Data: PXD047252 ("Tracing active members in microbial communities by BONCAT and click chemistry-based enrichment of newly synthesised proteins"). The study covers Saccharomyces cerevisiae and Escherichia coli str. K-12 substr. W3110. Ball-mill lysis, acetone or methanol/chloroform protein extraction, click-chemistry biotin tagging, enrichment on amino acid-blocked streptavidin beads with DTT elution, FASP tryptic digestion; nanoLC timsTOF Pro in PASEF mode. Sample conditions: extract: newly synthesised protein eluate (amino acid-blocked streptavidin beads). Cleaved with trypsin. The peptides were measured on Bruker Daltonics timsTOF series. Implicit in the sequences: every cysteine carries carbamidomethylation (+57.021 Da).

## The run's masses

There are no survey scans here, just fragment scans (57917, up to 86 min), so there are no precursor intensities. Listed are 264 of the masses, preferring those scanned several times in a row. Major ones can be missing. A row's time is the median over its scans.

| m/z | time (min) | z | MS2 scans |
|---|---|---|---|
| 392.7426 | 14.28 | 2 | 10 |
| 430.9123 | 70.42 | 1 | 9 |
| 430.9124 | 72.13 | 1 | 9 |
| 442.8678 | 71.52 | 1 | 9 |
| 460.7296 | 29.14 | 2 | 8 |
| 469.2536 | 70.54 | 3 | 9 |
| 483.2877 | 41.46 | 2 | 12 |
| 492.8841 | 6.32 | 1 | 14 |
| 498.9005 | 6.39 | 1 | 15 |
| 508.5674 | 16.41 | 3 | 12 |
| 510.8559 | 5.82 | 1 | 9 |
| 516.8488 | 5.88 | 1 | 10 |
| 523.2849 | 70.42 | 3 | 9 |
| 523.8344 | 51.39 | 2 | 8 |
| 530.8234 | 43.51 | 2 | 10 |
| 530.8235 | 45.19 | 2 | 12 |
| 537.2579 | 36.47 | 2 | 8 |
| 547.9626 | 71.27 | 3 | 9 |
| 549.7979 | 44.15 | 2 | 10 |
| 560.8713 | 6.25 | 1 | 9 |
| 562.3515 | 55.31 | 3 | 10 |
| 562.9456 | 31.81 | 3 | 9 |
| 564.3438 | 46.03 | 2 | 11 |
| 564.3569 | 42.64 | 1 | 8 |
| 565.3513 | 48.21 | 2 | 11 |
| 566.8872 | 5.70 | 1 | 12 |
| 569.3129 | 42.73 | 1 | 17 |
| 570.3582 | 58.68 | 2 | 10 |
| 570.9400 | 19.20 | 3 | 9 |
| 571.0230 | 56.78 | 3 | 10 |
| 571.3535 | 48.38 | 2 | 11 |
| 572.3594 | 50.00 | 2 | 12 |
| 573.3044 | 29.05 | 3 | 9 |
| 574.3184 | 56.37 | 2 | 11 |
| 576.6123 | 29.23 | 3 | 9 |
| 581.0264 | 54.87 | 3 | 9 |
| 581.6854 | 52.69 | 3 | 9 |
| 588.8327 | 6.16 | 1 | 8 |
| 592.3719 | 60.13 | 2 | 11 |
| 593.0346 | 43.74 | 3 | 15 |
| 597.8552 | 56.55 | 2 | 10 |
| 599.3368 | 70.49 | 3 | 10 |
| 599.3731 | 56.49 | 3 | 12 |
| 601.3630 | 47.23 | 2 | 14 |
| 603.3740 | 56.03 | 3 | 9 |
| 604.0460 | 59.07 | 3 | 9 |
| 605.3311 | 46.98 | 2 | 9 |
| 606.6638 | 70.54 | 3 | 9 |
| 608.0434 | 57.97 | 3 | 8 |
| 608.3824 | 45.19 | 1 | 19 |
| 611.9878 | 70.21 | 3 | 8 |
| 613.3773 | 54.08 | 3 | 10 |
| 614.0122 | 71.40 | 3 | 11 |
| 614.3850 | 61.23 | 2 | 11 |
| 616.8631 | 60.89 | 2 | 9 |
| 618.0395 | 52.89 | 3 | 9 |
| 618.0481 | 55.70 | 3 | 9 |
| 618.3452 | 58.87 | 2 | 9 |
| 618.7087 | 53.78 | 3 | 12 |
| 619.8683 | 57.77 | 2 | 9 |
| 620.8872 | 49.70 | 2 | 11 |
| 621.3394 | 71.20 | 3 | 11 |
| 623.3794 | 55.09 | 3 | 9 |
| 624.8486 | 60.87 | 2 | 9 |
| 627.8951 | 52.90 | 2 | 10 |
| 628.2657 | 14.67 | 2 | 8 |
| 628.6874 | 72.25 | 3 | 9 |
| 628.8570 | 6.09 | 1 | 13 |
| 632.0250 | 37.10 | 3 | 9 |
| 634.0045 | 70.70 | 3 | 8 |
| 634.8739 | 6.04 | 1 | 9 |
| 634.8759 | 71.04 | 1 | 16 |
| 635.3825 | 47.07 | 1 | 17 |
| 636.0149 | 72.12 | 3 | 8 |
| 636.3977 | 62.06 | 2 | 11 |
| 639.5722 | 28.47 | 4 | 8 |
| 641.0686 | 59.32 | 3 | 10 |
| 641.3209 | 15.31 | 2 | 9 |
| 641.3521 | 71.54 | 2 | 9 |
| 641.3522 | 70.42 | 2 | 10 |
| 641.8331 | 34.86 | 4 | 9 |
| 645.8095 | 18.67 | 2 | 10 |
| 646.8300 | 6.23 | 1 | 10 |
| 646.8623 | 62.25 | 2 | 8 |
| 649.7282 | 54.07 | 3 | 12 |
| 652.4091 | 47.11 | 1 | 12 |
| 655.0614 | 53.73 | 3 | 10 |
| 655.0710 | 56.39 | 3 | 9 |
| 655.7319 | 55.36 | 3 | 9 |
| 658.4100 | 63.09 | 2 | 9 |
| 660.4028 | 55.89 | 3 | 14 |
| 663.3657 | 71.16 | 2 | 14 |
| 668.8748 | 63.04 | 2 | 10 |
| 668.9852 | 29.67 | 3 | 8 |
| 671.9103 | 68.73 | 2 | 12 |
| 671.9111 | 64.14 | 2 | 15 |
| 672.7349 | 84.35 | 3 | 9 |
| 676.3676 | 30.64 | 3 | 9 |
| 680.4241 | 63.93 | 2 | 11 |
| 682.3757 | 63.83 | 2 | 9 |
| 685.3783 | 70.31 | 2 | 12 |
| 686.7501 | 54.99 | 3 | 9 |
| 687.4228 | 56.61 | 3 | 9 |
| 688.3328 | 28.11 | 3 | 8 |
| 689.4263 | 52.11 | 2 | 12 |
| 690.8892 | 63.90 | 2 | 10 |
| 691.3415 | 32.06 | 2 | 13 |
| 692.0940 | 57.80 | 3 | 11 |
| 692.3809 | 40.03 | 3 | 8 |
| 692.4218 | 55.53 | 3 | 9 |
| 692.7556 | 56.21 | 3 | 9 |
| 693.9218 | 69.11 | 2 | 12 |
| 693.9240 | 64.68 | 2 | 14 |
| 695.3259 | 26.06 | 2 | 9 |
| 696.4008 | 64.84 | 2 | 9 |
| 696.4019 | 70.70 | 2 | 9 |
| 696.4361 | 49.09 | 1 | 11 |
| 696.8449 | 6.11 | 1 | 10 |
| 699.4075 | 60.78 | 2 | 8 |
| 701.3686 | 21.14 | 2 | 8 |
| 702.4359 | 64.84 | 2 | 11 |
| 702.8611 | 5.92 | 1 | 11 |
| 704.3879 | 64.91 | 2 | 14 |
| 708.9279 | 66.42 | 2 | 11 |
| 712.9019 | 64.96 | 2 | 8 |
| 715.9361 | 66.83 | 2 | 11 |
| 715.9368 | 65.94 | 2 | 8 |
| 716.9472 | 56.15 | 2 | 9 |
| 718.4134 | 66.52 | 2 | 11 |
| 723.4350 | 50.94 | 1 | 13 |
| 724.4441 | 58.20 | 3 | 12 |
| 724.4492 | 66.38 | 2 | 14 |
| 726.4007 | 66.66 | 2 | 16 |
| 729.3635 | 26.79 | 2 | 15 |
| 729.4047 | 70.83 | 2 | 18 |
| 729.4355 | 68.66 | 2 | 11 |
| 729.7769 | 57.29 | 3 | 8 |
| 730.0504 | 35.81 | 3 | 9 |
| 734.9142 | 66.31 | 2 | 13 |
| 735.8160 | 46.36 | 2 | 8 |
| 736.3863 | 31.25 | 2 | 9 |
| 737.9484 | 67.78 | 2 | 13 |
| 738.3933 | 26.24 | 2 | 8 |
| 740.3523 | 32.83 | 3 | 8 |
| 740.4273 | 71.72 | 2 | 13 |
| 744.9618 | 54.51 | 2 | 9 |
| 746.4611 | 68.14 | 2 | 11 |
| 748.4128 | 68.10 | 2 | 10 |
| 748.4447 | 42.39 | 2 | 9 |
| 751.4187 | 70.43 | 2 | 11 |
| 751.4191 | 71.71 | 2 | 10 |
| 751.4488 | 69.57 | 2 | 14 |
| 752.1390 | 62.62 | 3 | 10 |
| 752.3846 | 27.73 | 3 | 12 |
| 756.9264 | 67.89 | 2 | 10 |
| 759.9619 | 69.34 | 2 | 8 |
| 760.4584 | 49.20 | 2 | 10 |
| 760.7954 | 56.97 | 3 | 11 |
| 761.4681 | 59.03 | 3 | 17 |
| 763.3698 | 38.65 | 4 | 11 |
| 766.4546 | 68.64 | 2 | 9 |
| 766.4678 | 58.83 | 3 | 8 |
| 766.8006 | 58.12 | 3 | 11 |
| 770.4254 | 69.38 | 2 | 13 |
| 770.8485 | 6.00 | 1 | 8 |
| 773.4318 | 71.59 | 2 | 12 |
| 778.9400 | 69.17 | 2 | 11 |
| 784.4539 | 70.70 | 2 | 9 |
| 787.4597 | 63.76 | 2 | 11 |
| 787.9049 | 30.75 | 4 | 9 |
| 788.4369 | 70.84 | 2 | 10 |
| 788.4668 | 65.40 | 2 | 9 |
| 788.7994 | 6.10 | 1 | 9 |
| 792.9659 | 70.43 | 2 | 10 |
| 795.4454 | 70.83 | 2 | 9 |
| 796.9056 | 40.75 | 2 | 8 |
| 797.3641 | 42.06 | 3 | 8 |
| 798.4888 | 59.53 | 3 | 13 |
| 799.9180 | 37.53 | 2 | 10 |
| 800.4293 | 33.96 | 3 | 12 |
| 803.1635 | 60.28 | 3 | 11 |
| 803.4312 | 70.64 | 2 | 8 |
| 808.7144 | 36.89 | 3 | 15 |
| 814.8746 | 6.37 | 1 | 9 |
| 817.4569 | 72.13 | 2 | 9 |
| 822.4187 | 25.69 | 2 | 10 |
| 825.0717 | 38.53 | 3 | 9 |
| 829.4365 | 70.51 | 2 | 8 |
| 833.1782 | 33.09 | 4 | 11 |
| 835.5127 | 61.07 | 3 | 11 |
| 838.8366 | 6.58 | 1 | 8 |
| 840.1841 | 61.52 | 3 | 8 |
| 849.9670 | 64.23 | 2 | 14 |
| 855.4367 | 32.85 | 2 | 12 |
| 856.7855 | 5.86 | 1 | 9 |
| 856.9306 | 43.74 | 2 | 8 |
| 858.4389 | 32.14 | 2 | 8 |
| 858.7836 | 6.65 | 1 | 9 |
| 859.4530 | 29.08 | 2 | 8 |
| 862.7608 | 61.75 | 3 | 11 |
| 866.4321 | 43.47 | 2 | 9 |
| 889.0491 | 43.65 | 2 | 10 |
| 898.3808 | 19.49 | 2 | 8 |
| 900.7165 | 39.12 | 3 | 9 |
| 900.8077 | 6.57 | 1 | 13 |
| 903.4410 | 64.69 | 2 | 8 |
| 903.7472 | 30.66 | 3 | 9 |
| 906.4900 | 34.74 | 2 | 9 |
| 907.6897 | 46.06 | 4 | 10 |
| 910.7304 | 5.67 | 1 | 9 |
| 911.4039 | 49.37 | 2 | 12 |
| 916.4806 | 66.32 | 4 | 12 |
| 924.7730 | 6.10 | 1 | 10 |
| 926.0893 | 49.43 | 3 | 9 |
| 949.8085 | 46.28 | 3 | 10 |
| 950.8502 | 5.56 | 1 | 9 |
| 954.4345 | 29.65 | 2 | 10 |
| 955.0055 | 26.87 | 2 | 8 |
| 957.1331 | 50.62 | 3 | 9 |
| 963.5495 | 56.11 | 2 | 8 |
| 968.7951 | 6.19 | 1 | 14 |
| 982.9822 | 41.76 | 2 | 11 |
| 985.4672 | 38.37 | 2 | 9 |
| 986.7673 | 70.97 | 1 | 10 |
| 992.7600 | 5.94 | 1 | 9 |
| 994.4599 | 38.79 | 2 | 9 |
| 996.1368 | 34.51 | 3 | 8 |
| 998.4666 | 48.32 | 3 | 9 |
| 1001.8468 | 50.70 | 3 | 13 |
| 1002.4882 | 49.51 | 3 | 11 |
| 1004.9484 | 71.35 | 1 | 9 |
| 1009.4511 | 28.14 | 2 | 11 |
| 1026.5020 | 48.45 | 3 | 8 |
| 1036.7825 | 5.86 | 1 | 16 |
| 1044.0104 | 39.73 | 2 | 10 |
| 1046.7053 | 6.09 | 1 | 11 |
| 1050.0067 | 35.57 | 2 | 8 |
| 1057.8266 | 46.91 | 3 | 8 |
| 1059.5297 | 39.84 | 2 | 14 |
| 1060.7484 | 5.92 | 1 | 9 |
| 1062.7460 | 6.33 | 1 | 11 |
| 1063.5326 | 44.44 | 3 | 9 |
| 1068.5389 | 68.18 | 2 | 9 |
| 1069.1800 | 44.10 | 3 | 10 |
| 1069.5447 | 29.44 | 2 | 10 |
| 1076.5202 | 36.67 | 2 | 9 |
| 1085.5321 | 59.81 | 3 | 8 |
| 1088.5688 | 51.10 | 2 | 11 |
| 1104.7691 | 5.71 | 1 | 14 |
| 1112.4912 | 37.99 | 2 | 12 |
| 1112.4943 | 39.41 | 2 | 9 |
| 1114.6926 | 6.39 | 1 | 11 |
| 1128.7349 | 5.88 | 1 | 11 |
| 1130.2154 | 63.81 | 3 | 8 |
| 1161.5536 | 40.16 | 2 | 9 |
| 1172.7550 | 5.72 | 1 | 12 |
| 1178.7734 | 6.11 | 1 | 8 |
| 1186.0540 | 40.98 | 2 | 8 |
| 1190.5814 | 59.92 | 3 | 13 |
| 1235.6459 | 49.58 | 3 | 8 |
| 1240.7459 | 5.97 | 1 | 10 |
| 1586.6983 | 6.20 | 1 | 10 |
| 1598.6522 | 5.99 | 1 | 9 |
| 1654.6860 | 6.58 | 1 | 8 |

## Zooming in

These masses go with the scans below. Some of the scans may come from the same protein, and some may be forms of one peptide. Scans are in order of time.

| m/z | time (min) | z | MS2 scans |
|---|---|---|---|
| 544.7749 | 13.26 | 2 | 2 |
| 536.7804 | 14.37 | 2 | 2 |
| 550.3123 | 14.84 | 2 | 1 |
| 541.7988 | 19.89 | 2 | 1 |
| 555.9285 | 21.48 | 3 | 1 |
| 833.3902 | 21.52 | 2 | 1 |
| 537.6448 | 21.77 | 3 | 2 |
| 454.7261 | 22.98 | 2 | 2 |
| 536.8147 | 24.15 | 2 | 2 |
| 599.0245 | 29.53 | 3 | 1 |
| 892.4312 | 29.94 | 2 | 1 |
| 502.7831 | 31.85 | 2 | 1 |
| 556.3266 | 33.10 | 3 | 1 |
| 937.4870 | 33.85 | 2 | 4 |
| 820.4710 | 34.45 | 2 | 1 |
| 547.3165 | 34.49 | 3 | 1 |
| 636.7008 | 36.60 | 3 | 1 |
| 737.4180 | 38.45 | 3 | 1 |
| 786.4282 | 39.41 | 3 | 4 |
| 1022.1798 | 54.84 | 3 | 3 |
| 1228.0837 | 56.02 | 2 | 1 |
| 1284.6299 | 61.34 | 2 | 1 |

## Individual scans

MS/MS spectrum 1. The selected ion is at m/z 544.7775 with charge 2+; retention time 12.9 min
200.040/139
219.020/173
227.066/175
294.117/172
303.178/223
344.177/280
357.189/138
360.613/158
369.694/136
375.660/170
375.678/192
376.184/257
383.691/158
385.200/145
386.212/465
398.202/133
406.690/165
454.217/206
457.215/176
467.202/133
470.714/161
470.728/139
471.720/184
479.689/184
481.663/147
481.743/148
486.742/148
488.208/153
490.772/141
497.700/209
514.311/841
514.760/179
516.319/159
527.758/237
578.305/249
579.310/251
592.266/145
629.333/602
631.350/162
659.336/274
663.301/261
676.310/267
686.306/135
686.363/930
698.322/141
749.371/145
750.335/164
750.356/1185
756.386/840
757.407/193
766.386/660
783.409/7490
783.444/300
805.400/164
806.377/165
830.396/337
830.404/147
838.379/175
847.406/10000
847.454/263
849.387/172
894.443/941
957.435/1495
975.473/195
Peak identities: 303.178 (y3 +AGR) | 578.305 (y5 +KM[+15.9949]) | 750.356 (y7 +GD) | 375.678 (y7++) | 847.406 (y8 +P) | 975.473 (y9 +Q) | 386.212 (y4-CH4SO) | 514.311 (y5-CH4SO) | 629.333 (y6-CH4SO) | 676.310 (y6-NH3) | 783.409 (y8-CH4SO) | 398.202 (internal PGDK)
Possible sequences: {"IQPGDKM[+15.9949]AGR": 0.98}

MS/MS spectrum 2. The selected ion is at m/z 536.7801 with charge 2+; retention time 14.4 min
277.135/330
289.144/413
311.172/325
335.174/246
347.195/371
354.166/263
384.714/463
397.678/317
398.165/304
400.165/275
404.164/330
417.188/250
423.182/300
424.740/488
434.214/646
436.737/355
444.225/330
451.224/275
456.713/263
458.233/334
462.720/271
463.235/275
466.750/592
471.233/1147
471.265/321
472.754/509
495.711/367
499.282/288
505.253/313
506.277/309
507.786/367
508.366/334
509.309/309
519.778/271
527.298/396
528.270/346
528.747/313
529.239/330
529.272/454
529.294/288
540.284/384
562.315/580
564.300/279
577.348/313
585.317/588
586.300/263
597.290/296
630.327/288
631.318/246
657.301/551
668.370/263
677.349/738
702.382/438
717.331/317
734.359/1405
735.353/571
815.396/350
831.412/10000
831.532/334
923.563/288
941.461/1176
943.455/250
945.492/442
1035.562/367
Compared with scan 1, this peptide measures about 15.99 Da lighter. Shifted by that mass: scan 1's y5 to 562.315, y7 to 734.359, y8 to 831.412.
Peak identities: 434.214 (y4) | 562.315 (y5 +K) | 677.349 (y6 +D) | 734.359 (y7 +G) | 831.412 (y8 +P) | 417.188 (y4-NH3) | 717.331 (y7-NH3) | 941.461 (y9-H2O) | 471.233 (y9-H2O++) | 311.172 (b6-H2O++) | 528.270 (precursor-NH3++) | 398.165 (internal QPGD) | 529.239 (internal PGDKM)
Possible sequences: {"IQPGDKMAGR": 0.99}

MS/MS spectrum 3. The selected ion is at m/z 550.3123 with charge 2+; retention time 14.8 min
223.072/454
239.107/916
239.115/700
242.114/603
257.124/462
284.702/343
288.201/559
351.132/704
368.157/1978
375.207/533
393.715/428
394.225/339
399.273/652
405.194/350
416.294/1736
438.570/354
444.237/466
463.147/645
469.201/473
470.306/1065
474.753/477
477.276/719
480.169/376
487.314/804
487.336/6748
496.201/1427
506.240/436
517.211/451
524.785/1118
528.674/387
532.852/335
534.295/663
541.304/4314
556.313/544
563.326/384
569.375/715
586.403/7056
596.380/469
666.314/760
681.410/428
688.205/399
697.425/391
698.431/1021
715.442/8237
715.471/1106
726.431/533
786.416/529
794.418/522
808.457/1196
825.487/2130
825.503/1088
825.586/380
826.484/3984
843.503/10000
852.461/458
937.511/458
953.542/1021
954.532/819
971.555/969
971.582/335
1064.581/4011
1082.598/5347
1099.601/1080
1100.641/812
Peak identities: 288.201 (y2 +LR) | 416.294 (y3 +K) | 487.336 (y4 +A) | 586.403 (y5 +V) | 715.442 (y6 +E) | 843.503 (y7 +Q) | 971.555 (y8 +Q) | 257.124 (b2 +QQ) | 399.273 (y3-NH3) | 470.306 (y4-NH3) | 569.375 (y5-NH3) | 697.425 (y6-H2O) | 698.431 (y6-NH3) | 825.487 (y7-H2O) | 826.484 (y7-NH3) | 953.542 (y8-H2O) | 954.532 (y8-NH3) | 477.276 (y8-H2O++) | 239.115 (b2-H2O) | 368.157 (b3-NH3) | 666.314 (b6-H2O) | 794.418 (b7-H2O) | 541.304 (precursor-H2O++)
Possible sequences: {"QQQEVAKLR": 0.99}

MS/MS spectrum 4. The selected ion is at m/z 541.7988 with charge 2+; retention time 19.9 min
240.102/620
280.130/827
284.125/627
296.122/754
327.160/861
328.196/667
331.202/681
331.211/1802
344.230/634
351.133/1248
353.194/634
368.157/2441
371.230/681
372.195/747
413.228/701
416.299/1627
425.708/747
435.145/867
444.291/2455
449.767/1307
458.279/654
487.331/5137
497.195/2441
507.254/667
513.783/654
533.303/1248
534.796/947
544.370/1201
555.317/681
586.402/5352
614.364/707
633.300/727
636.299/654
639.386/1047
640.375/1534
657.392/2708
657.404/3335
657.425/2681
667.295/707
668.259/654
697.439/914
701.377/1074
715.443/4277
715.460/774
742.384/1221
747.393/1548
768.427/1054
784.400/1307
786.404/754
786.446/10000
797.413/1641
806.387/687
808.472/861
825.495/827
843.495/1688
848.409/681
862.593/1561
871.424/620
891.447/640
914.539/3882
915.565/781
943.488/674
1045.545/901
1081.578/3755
Relative to scan 3, this peptide measures about 17.03 Da lighter. Shared peaks include that scan's y3, y4, y5, y6 and y7. Shifted by that mass: that scan's b2 to 240.102.
Peak identities: 416.299 (y3 +KLR) | 487.331 (y4 +A) | 586.402 (y5 +V) | 715.443 (y6 +E) | 843.495 (y7 +Q) | 240.102 (b2 +[-17.0265]-QQ) | 368.157 (b3 +Q) | 497.195 (b4 +E) | 667.295 (b6 +VA) | 697.439 (y6-H2O) | 825.495 (y7-H2O) | 351.133 (b3-NH3) | 891.447 (b8-NH3)
Possible sequences: {"[-17.0265]-QQQEVAKLR": 0.99}

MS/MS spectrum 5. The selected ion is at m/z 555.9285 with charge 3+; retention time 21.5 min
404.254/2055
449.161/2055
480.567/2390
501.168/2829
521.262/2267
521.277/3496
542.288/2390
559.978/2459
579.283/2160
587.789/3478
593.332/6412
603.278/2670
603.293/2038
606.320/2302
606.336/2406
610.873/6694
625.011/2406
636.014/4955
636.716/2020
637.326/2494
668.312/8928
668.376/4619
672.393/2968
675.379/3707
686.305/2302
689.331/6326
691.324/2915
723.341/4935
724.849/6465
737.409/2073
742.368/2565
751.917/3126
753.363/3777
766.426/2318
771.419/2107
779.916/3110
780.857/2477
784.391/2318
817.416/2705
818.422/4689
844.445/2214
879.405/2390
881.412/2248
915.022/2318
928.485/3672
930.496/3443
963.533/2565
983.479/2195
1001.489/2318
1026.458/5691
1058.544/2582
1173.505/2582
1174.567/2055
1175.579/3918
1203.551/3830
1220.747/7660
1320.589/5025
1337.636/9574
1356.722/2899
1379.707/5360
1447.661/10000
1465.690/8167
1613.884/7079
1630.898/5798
Peak identities: 689.331 (y5) | 817.416 (y6 +K) | 930.496 (y7 +L) | 1174.567 (y9 +DE) | 587.789 (y9++) | 1337.636 (y10 +Y) | 1465.690 (y11 +Q) | 521.277 (y8-H2O++) | 579.283 (y9-NH3++) | 1320.589 (y10-NH3) | 1447.661 (y11-H2O)
Possible sequences: {"AEQYDELKHEFEK": 0.99}

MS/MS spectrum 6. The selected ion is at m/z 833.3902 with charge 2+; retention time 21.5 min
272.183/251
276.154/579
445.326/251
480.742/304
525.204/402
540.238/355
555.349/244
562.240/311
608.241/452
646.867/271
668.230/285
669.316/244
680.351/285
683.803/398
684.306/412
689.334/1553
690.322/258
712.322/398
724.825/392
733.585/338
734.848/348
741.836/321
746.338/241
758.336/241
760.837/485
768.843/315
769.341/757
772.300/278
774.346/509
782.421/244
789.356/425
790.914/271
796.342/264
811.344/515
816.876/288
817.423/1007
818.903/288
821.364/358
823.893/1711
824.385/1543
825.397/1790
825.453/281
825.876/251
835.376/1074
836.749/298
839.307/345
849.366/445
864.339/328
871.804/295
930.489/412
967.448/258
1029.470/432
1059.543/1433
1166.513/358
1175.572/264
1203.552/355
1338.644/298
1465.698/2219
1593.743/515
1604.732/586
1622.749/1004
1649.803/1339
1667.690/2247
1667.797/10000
Same neutral mass as scan 5, in a different charge state and at about the same time. The peaks in common include that scan's y5, y6, y7 and y11.
Peak identities: 276.154 (y2 +EK) | 689.334 (y5 +HEF) | 817.423 (y6 +K) | 930.489 (y7 +L) | 1059.543 (y8 +E) | 669.316 (y10++ +YD) | 1465.698 (y11 +Q) | 849.366 (b7) | 724.825 (y11-NH3++) | 789.356 (y12-NH3++) | 821.364 (a7) | 824.385 (precursor-H2O++)
Possible sequences: {"AEQYDELKHEFEK": 0.99}

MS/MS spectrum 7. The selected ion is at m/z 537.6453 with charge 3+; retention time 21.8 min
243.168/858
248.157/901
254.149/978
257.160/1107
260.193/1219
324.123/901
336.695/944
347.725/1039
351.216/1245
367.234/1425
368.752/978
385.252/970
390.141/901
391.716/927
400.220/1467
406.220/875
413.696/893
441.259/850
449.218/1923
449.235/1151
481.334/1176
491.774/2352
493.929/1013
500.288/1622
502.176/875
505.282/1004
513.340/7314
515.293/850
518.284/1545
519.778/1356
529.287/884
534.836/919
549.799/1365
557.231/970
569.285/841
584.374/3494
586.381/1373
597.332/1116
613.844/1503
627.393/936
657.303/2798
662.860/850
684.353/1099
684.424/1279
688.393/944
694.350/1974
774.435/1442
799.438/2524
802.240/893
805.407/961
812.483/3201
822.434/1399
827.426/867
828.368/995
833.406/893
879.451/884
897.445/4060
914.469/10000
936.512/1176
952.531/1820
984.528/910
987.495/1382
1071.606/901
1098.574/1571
Peak identities: 260.193 (y2 +LK) | 513.340 (y5 +PGV) | 584.374 (y6 +A) | 812.483 (y8 +DL) | 984.528 (y10 +GD) | 627.393 (b5) | 684.424 (b6 +G) | 799.438 (b7 +D) | 400.220 (b7++) | 914.469 (b8 +D) | 1098.574 (b10 +LA) | 549.799 (b10++) | 243.168 (y2-NH3) | 391.716 (b7-NH3++) | 897.445 (b8-NH3) | 449.218 (b8-NH3++) | 505.282 (b9-H2O++) | 254.149 (internal PGV) | 367.234 (internal PGVL)
Possible sequences: {"RKITQGDDLAPGVLK": 0.99}

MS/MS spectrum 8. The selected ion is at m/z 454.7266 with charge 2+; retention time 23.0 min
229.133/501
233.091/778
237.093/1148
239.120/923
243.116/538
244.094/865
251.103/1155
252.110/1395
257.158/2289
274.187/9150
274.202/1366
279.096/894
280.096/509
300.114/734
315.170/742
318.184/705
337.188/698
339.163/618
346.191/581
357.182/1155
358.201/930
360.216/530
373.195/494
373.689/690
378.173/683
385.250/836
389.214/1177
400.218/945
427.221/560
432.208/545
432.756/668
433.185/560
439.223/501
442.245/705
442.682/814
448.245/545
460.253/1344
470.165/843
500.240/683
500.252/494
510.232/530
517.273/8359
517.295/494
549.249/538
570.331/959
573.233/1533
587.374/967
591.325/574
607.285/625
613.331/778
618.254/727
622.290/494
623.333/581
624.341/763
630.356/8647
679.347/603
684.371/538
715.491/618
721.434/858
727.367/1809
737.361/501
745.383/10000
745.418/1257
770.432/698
Peak identities: 274.187 (y2 +VR) | 389.214 (y3 +D) | 460.253 (y4 +A) | 517.273 (y5 +G) | 630.356 (y6 +L) | 745.383 (y7 +D) | 373.195 (y7++) | 279.096 (b2 +YD) | 257.158 (y2-NH3) | 442.245 (y4-H2O) | 613.331 (y6-NH3) | 727.367 (y7-H2O) | 251.103 (a2) | 244.094 (internal GAD)
Possible sequences: {"YDLGADVR": 0.99}

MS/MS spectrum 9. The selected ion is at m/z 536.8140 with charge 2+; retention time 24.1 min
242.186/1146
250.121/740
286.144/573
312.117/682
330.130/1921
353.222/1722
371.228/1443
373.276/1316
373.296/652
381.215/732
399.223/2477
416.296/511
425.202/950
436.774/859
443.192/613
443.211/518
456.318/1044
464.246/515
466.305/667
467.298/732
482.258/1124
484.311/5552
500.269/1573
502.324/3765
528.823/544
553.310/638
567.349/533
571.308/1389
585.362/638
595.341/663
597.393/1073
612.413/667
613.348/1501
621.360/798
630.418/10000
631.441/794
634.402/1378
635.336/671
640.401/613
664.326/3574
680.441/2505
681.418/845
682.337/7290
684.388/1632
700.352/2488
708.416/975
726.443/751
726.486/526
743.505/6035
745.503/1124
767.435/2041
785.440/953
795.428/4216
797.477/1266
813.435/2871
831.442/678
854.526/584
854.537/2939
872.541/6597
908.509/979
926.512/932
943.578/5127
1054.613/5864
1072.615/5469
Peak identities: 373.276 (y3 +LLK) | 502.324 (y4 +E) | 630.418 (y5 +K) | 743.505 (y6 +I) | 872.541 (y7 +E) | 436.774 (y7++) | 943.578 (y8 +A) | 330.130 (b3 +EAE) | 443.211 (b4 +I) | 571.308 (b5 +K) | 700.352 (b6 +E) | 813.435 (b7 +L) | 926.512 (b8 +L) | 242.186 (y2-H2O) | 484.311 (y4-H2O) | 612.413 (y5-H2O) | 726.486 (y6-NH3) | 854.537 (y7-H2O) | 312.117 (b3-H2O) | 425.202 (b4-H2O) | 682.337 (b6-H2O) | 795.428 (b7-H2O) | 908.509 (b8-H2O) | 785.440 (a7) | 371.228 (internal EIK) | 500.269 (internal EIKE)
Possible sequences: {"EAEIKELLK": 0.99}

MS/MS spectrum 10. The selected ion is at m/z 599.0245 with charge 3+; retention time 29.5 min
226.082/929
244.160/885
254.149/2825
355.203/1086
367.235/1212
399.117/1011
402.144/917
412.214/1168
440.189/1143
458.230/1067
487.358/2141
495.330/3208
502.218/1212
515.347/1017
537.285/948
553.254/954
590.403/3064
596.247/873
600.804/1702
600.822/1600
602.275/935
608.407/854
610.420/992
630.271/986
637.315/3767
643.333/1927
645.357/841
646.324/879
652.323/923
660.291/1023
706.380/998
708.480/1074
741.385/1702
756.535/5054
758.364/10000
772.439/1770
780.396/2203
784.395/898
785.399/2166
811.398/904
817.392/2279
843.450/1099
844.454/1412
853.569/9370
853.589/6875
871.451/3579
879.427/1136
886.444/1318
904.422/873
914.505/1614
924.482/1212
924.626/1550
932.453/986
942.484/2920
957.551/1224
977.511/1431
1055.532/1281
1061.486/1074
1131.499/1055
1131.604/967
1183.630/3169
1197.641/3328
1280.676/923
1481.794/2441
Peak identities: 487.358 (y4) | 756.535 (y7 +GVL) | 853.589 (y8 +P) | 924.626 (y9 +A) | 643.333 (b6) | 758.364 (b7 +D) | 871.451 (b8 +L) | 942.484 (b9 +A) | 924.482 (b9-H2O) | 843.450 (a8) | 254.149 (internal PGV) | 367.235 (internal PGVL) | 495.330 (internal PGVLK) | 608.407 (internal PGVLKI)
Possible sequences: {"KITQGDDLAPGVLKIVK": 0.90}

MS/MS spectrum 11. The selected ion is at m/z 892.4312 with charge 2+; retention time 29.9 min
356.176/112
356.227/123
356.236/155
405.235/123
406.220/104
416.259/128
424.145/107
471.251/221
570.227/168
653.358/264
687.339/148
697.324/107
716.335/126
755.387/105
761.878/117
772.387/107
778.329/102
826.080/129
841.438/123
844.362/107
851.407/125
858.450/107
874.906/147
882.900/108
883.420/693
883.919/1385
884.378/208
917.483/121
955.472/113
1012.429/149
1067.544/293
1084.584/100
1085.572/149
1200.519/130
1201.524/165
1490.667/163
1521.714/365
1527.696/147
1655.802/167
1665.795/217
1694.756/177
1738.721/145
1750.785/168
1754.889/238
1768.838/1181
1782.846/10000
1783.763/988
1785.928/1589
Peak identities: 405.235 (y3 +VMR) | 778.329 (y6 +DEE) | 1012.429 (y8 +FS) | 1200.519 (y10 +ST) | 1527.696 (y13 +VDL) | 1655.802 (y14 +K) | 356.227 (b3 +QKV) | 471.251 (b4 +D) | 653.358 (b6-H2O) | 755.387 (b7-NH3) | 883.420 (precursor-H2O++) | 883.919 (precursor-NH3++) | 1201.524 (y10 13C)
Possible sequences: {"QKVDLSTFSDEEVMR": 0.99}

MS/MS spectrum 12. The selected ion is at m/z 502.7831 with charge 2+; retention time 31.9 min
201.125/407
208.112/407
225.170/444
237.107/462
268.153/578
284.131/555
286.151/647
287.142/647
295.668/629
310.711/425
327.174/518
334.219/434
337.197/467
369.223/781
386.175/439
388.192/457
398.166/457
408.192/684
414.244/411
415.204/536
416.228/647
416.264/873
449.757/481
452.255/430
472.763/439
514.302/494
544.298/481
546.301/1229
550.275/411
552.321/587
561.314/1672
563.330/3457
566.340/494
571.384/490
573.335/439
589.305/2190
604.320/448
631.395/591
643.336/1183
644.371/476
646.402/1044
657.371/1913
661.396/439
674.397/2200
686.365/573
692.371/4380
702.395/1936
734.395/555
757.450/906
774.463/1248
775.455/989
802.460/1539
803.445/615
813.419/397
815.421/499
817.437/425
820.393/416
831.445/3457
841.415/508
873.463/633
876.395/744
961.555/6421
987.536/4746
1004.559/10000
Peak identities: 416.264 (y3 +IQR) | 563.330 (y4 +F) | 692.371 (y5 +E) | 589.305 (b4) | 702.395 (b5 +I) | 286.151 (y2-NH3) | 546.301 (y4-NH3) | 831.445 (y6-NH3) | 416.228 (y6-NH3++) | 813.419 (b6-NH3) | 414.244 (a3) | 561.314 (a4) | 674.397 (a5) | 1004.559 (precursor)
Possible sequences: {"[+43.0058]-LREFIQR": 0.80}

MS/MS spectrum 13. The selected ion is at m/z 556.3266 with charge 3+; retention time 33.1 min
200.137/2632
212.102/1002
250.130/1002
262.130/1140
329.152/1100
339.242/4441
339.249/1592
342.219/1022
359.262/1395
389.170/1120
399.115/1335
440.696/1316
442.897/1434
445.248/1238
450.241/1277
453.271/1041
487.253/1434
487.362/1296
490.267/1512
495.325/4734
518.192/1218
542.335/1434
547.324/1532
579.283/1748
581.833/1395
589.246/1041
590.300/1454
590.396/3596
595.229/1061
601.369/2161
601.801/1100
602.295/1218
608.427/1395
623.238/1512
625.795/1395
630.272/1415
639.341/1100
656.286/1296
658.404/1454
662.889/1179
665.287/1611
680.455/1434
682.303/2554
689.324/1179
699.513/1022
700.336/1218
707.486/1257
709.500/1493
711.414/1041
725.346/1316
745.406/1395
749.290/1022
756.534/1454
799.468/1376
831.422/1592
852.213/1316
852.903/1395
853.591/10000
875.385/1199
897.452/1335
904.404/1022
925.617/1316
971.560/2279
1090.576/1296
Against scan 10, this peptide measures about 128.09 Da lighter. Shared peaks include scan 10's y4, y7 and y8. Shifted by that mass: scan 10's b7 to 630.272 (b6 here).
Peak identities: 359.262 (y3 +IVK) | 487.362 (y4 +K) | 699.513 (y6 +VL) | 756.534 (y7 +G) | 853.591 (y8 +P) | 662.889 (y13++) | 630.272 (b6) | 711.414 (b14++) | 725.346 (b7-H2O)
Possible sequences: {"ITQGDDLAPGVLKIVK": 0.99}

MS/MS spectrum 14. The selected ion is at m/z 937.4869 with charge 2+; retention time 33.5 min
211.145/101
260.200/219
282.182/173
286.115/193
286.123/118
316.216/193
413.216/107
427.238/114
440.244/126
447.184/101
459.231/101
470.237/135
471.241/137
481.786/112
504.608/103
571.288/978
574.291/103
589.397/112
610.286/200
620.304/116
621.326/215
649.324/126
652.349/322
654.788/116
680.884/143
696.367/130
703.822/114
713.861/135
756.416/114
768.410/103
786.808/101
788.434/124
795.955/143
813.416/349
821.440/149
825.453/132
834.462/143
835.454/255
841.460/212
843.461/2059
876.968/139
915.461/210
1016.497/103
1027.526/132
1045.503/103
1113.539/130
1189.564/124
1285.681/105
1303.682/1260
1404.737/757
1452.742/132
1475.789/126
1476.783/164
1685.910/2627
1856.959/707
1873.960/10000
Peak identities: 260.200 (y2 +IK) | 1303.682 (y12) | 652.349 (y12++) | 1404.737 (y13 +T) | 1475.789 (y14 +A) | 1685.910 (y16 +PI) | 843.461 (y16++) | 286.123 (b3 +GMP) | 470.237 (b5 +IA) | 571.288 (b6 +T) | 1285.681 (b13) | 834.462 (y16-H2O++) | 282.182 (internal PIA) | 1476.783 (y14 13C)
Possible sequences: {"GMPIATPVFDGAKEAEIK": 0.90}

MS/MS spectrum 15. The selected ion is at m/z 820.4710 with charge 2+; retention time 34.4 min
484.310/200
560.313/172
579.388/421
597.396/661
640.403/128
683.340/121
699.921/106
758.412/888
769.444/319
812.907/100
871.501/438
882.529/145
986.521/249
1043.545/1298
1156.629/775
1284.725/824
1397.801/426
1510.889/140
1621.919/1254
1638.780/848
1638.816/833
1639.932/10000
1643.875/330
Peak identities: 560.313 (y5) | 758.412 (y7 +PT) | 871.501 (y8 +L) | 986.521 (y9 +D) | 1043.545 (y10 +G) | 1156.629 (y11 +L) | 1284.725 (y12 +K) | 1397.801 (y13 +L) | 1510.889 (y14 +L) | 484.310 (b4) | 597.396 (b5 +L) | 769.444 (b7 +GD) | 882.529 (b8 +L) | 579.388 (b5-H2O) | 1639.932 (precursor)
Possible sequences: {"ELLKLGDLPTSGQIR": 0.99}

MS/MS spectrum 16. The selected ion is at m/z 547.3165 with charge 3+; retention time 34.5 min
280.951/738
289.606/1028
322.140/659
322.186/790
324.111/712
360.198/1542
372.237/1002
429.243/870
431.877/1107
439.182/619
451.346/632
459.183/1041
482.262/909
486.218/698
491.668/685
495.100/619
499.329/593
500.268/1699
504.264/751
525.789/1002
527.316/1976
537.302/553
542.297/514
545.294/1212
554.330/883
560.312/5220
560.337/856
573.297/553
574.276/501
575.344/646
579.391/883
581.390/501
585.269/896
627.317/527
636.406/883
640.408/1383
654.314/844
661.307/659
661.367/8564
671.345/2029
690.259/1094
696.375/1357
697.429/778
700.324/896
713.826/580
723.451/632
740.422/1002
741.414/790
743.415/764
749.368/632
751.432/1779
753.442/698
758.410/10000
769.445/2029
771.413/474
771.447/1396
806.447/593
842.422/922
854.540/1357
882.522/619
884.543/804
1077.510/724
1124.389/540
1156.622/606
Same neutral mass as scan 15, in a different charge state and at about the same time. The peaks in common include scan 15's b7, b8, y5, y7 and y11.
Peak identities: 560.312 (y5) | 661.367 (y6 +T) | 758.410 (y7 +P) | 1156.622 (y11) | 769.445 (b7) | 882.522 (b8 +L) | 542.297 (y5-H2O) | 579.391 (b5-H2O) | 636.406 (b6-H2O) | 751.432 (b7-H2O)
Possible sequences: {"ELLKLGDLPTSGQIR": 0.90}

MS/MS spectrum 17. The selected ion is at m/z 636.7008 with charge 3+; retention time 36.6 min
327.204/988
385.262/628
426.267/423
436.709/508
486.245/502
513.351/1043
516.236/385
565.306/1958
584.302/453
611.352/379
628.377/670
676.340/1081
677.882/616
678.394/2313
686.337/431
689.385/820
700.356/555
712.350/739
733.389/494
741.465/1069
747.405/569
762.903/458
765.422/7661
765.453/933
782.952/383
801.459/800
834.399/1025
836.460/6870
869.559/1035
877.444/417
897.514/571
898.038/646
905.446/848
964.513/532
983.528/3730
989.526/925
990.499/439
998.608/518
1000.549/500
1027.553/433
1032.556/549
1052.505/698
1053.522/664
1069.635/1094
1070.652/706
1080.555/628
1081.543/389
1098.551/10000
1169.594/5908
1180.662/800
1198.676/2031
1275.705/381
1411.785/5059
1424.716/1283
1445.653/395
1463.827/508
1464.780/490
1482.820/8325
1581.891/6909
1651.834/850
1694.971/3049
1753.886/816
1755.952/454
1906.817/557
Peak identities: 385.262 (y3 +LPR) | 513.351 (y4 +K) | 628.377 (y5 +D) | 741.465 (y6 +L) | 869.559 (y7 +K) | 998.608 (y8 +E) | 1069.635 (y9 +A) | 1198.676 (y10 +E) | 677.882 (y12++ +GV) | 1411.785 (y13 +G) | 1482.820 (y14 +A) | 1581.891 (y15 +V) | 1694.971 (y16 +L) | 897.514 (y17++ +V) | 327.204 (b3 +[+43.0058]-AVL) | 426.267 (b4 +V) | 611.352 (b7 +AGG) | 1180.662 (y10-H2O) | 782.952 (y15-NH3++) | 689.385 (b14-H2O++)
Possible sequences: {"[+43.0058]-AVLVAGGVEAEKLDKLPR": 0.75}

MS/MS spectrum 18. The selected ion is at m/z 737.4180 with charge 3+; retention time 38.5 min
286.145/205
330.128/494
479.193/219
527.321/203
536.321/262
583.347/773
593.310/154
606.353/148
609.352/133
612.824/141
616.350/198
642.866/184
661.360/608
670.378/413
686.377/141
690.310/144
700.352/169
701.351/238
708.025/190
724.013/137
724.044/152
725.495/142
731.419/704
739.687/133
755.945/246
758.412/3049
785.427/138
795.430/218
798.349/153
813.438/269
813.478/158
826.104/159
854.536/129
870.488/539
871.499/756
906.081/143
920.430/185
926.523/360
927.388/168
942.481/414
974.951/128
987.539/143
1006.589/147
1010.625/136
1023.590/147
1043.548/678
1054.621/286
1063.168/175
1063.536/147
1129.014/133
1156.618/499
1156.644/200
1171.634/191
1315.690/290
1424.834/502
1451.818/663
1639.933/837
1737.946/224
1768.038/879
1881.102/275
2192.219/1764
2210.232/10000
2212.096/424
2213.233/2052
Relative to scan 16, this peptide measures about 570.30 Da heavier. Shared peaks include that scan's y6, y7 and y11.
Peak identities: 661.360 (y6) | 758.412 (y7 +P) | 871.499 (y8 +L) | 1043.548 (y10 +GD) | 1156.644 (y11 +L) | 642.866 (y12++ +K) | 755.945 (y14++ +LL) | 1639.933 (y15 +E) | 1768.038 (y16 +K) | 1881.102 (y17 +I) | 330.128 (b3 +EAE) | 700.352 (b6 +IKE) | 813.438 (b7 +L) | 926.523 (b8 +L) | 1054.621 (b9 +K) | 670.378 (b12++ +LGD) | 1737.946 (b16) | 795.430 (b7-H2O) | 731.419 (precursor-H2O+++) | 2210.232 (precursor)
Possible sequences: {"EAEIKELLKLGDLPTSGQIR": 0.99}

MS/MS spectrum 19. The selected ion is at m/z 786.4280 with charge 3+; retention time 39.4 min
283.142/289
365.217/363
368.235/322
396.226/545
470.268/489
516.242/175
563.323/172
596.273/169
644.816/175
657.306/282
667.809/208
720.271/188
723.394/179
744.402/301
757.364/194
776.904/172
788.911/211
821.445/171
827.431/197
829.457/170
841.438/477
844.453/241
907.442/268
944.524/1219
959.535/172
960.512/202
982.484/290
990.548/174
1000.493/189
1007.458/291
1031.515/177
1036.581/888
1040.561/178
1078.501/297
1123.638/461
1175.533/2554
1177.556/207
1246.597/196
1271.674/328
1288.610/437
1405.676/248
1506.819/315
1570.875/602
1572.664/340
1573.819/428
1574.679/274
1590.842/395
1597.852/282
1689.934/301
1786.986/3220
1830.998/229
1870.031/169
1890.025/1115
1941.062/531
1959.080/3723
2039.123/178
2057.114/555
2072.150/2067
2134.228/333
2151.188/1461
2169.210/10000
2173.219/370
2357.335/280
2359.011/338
Relative to scan 14, the neutral mass is about 483.30 Da heavier. Shifted by that mass: that scan's y12 to 1786.986 (y16 here), y14 to 1959.080 (y18 here), y16 to 2169.210 (y20 here).
Peak identities: 1689.934 (y15) | 1786.986 (y16 +P) | 944.524 (y17++ +T) | 1959.080 (y18 +A) | 2072.150 (y19 +I) | 1036.581 (y19++) | 2169.210 (y20 +P) | 1870.031 (y17-H2O) | 1941.062 (y18-H2O) | 2151.188 (y20-H2O) | 516.242 (internal PVFDG)
Possible sequences: {"GMPIATPVFDGAKEAEIKELLK": 0.90}

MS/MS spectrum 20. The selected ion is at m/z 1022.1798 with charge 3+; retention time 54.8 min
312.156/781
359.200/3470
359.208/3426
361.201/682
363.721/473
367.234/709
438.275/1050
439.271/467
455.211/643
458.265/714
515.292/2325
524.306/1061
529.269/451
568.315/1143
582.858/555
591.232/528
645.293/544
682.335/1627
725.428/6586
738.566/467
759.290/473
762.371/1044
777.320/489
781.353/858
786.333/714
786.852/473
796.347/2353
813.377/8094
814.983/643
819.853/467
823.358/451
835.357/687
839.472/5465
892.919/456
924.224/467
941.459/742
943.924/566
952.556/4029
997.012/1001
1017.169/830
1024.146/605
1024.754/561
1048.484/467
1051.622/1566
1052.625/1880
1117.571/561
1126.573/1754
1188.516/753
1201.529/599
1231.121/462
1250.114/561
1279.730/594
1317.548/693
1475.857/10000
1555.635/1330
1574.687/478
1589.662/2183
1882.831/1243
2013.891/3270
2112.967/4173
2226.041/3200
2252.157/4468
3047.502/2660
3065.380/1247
Peak identities: 359.200 (y3 +PSR) | 458.265 (y4 +V) | 515.292 (y5 +G) | 725.428 (y7 +PL) | 839.472 (y8 +N) | 952.556 (y9 +L) | 1051.622 (y10 +V) | 582.858 (y11++ +I) | 1279.730 (y12 +D) | 1475.857 (y14 +PV) | 2252.157 (y21) | 1126.573 (y21++) | 438.275 (b4) | 682.335 (b6 +ED) | 813.377 (b7 +M) | 1188.516 (b10 +PYD) | 1317.548 (b11 +E) | 1589.662 (b14 +NGT) | 2013.891 (b18) | 2112.967 (b19 +V) | 2226.041 (b20 +L) | 1117.571 (y21-H2O++) | 796.347 (b7-NH3) | 1882.831 (b17-H2O) | 312.156 (internal PVD) | 367.234 (internal PLGV) | 455.211 (internal PIED) | 524.306 (internal PVDIV) | 1052.625 (y10 13C)
Possible sequences: {"INPIEDMPYDENGTPVDIVLNPLGVPSR": 0.99}

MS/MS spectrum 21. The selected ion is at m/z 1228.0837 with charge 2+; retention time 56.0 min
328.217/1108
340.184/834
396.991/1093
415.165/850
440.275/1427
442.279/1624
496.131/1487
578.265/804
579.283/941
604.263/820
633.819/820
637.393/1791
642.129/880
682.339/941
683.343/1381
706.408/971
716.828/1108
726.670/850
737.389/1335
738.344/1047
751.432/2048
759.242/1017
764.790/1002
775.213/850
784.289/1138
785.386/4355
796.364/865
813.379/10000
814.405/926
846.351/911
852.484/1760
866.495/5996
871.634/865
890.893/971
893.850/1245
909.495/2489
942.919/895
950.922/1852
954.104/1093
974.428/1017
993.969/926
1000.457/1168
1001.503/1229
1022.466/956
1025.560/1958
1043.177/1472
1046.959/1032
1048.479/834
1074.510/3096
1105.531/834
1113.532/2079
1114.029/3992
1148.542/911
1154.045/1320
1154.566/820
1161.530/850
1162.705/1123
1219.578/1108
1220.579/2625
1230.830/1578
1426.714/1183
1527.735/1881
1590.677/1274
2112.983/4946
Compared with scan 20, this peptide measures about 609.36 Da lighter. The peaks in common include that scan's b6, b7 and b19. Shifted by that mass: that scan's y14 to 866.495 (y8 here).
Peak identities: 866.495 (y8) | 682.339 (b6) | 813.379 (b7 +M) | 2112.983 (b19) | 751.432 (y7-H2O) | 1527.735 (y14-H2O) | 796.364 (b7-NH3) | 785.386 (a7) | 1219.578 (precursor-NH3++) | 340.184 (internal PIE) | 637.393 (internal PVDIVL)
Possible sequences: {"INPIEDMPYDENGTPVDIVLNP": 0.60}

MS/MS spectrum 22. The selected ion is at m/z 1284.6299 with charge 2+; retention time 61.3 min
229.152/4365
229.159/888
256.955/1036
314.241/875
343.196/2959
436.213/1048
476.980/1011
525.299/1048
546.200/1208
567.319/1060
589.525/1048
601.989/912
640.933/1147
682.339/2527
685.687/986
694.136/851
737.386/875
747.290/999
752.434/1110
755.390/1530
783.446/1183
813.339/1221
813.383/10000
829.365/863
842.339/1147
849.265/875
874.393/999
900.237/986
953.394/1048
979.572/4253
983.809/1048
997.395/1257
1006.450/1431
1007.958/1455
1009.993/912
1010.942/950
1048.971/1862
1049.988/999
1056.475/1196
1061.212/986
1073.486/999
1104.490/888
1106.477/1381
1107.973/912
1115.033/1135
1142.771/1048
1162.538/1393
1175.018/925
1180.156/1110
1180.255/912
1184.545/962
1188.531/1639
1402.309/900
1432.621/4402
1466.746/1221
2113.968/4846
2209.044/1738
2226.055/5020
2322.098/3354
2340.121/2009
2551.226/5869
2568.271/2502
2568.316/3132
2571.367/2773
Relative to scan 20, the neutral mass is about 496.27 Da lighter. Recurring here: scan 20's b6, b7, b10 and b20. Shifted by that mass: that scan's y7 to 229.152 (y2 here), y8 to 343.196 (y3 here), y12 to 783.446 (y7 here), y14 to 979.572 (y9 here).
Peak identities: 229.152 (y2 +PL) | 343.196 (y3 +N) | 783.446 (y7) | 979.572 (y9 +PV) | 567.319 (b5) | 682.339 (b6 +D) | 813.383 (b7 +M) | 1073.486 (b9 +PY) | 1188.531 (b10 +D) | 2226.055 (b20) | 2340.121 (b21 +N) | 2113.968 (y19-NH3) | 1056.475 (b9-NH3) | 2209.044 (b20-NH3) | 2322.098 (b21-H2O)
Possible sequences: {"INPIEDMPYDENGTPVDIVLNPL": 0.90}

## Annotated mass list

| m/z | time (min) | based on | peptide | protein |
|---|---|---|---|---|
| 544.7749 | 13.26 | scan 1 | IQPGDKM[+15.9949]AGR | rpoB |
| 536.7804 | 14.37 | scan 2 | IQPGDKMAGR | rpoB |
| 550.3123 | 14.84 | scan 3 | QQQEVAKLR | rpoB |
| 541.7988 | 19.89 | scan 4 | [-17.0265]-QQQEVAKLR | rpoB |
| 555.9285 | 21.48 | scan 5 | AEQYDELKHEFEK | rpoB |
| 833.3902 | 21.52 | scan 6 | AEQYDELKHEFEK | rpoB |
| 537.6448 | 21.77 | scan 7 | RKITQGDDLAPGVLK | rpoB |
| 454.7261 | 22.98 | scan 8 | YDLGADVR | rpoB |
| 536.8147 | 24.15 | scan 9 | EAEIKELLK | rpoB |
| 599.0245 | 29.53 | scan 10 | KITQGDDLAPGVLKIVK | rpoB |
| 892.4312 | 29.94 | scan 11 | QKVDLSTFSDEEVMR | rpoB |
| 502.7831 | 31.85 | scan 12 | [+43.0058]-LREFIQR (uncertain) | rpoB (or a close relative), if the peptide is right |
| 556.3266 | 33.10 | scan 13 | ITQGDDLAPGVLKIVK | rpoB |
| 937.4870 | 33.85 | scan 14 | GMPIATPVFDGAKEAEIK | rpoB |
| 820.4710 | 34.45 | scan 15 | ELLKLGDLPTSGQIR | rpoB |
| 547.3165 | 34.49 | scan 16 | ELLKLGDLPTSGQIR | rpoB |
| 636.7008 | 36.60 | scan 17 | [+43.0058]-AVLVAGGVEAEKLDKLPR (uncertain) | rpoB, if the peptide is right |
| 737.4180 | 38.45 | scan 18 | EAEIKELLKLGDLPTSGQIR | rpoB |
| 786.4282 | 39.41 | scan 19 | GMPIATPVFDGAKEAEIKELLK | rpoB |
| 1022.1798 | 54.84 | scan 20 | INPIEDMPYDENGTPVDIVLNPLGVPSR | rpoB |
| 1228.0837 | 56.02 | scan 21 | INPIEDMPYDENGTPVDIVLNP (uncertain) | rpoB, if the peptide is right |
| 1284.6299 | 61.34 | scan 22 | INPIEDMPYDENGTPVDIVLNPL | rpoB |

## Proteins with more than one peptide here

- Scans 1, 2, 3, 4, 5, 6, 7, 8, 9, 10, 11, 13, 14, 15, 16, 18, 19, 20 and 22: 15 peptides of DNA-directed RNA polymerase subunit beta (rpoB, P0A8V4). These scans cover residues 1015-1027, 1034-1051, 1060-1069, 1079-1106, 1134-1142, 1149-1171 and 1179-1211 of its 1342 residues. Scans 12, 17 and 21 may belong here too.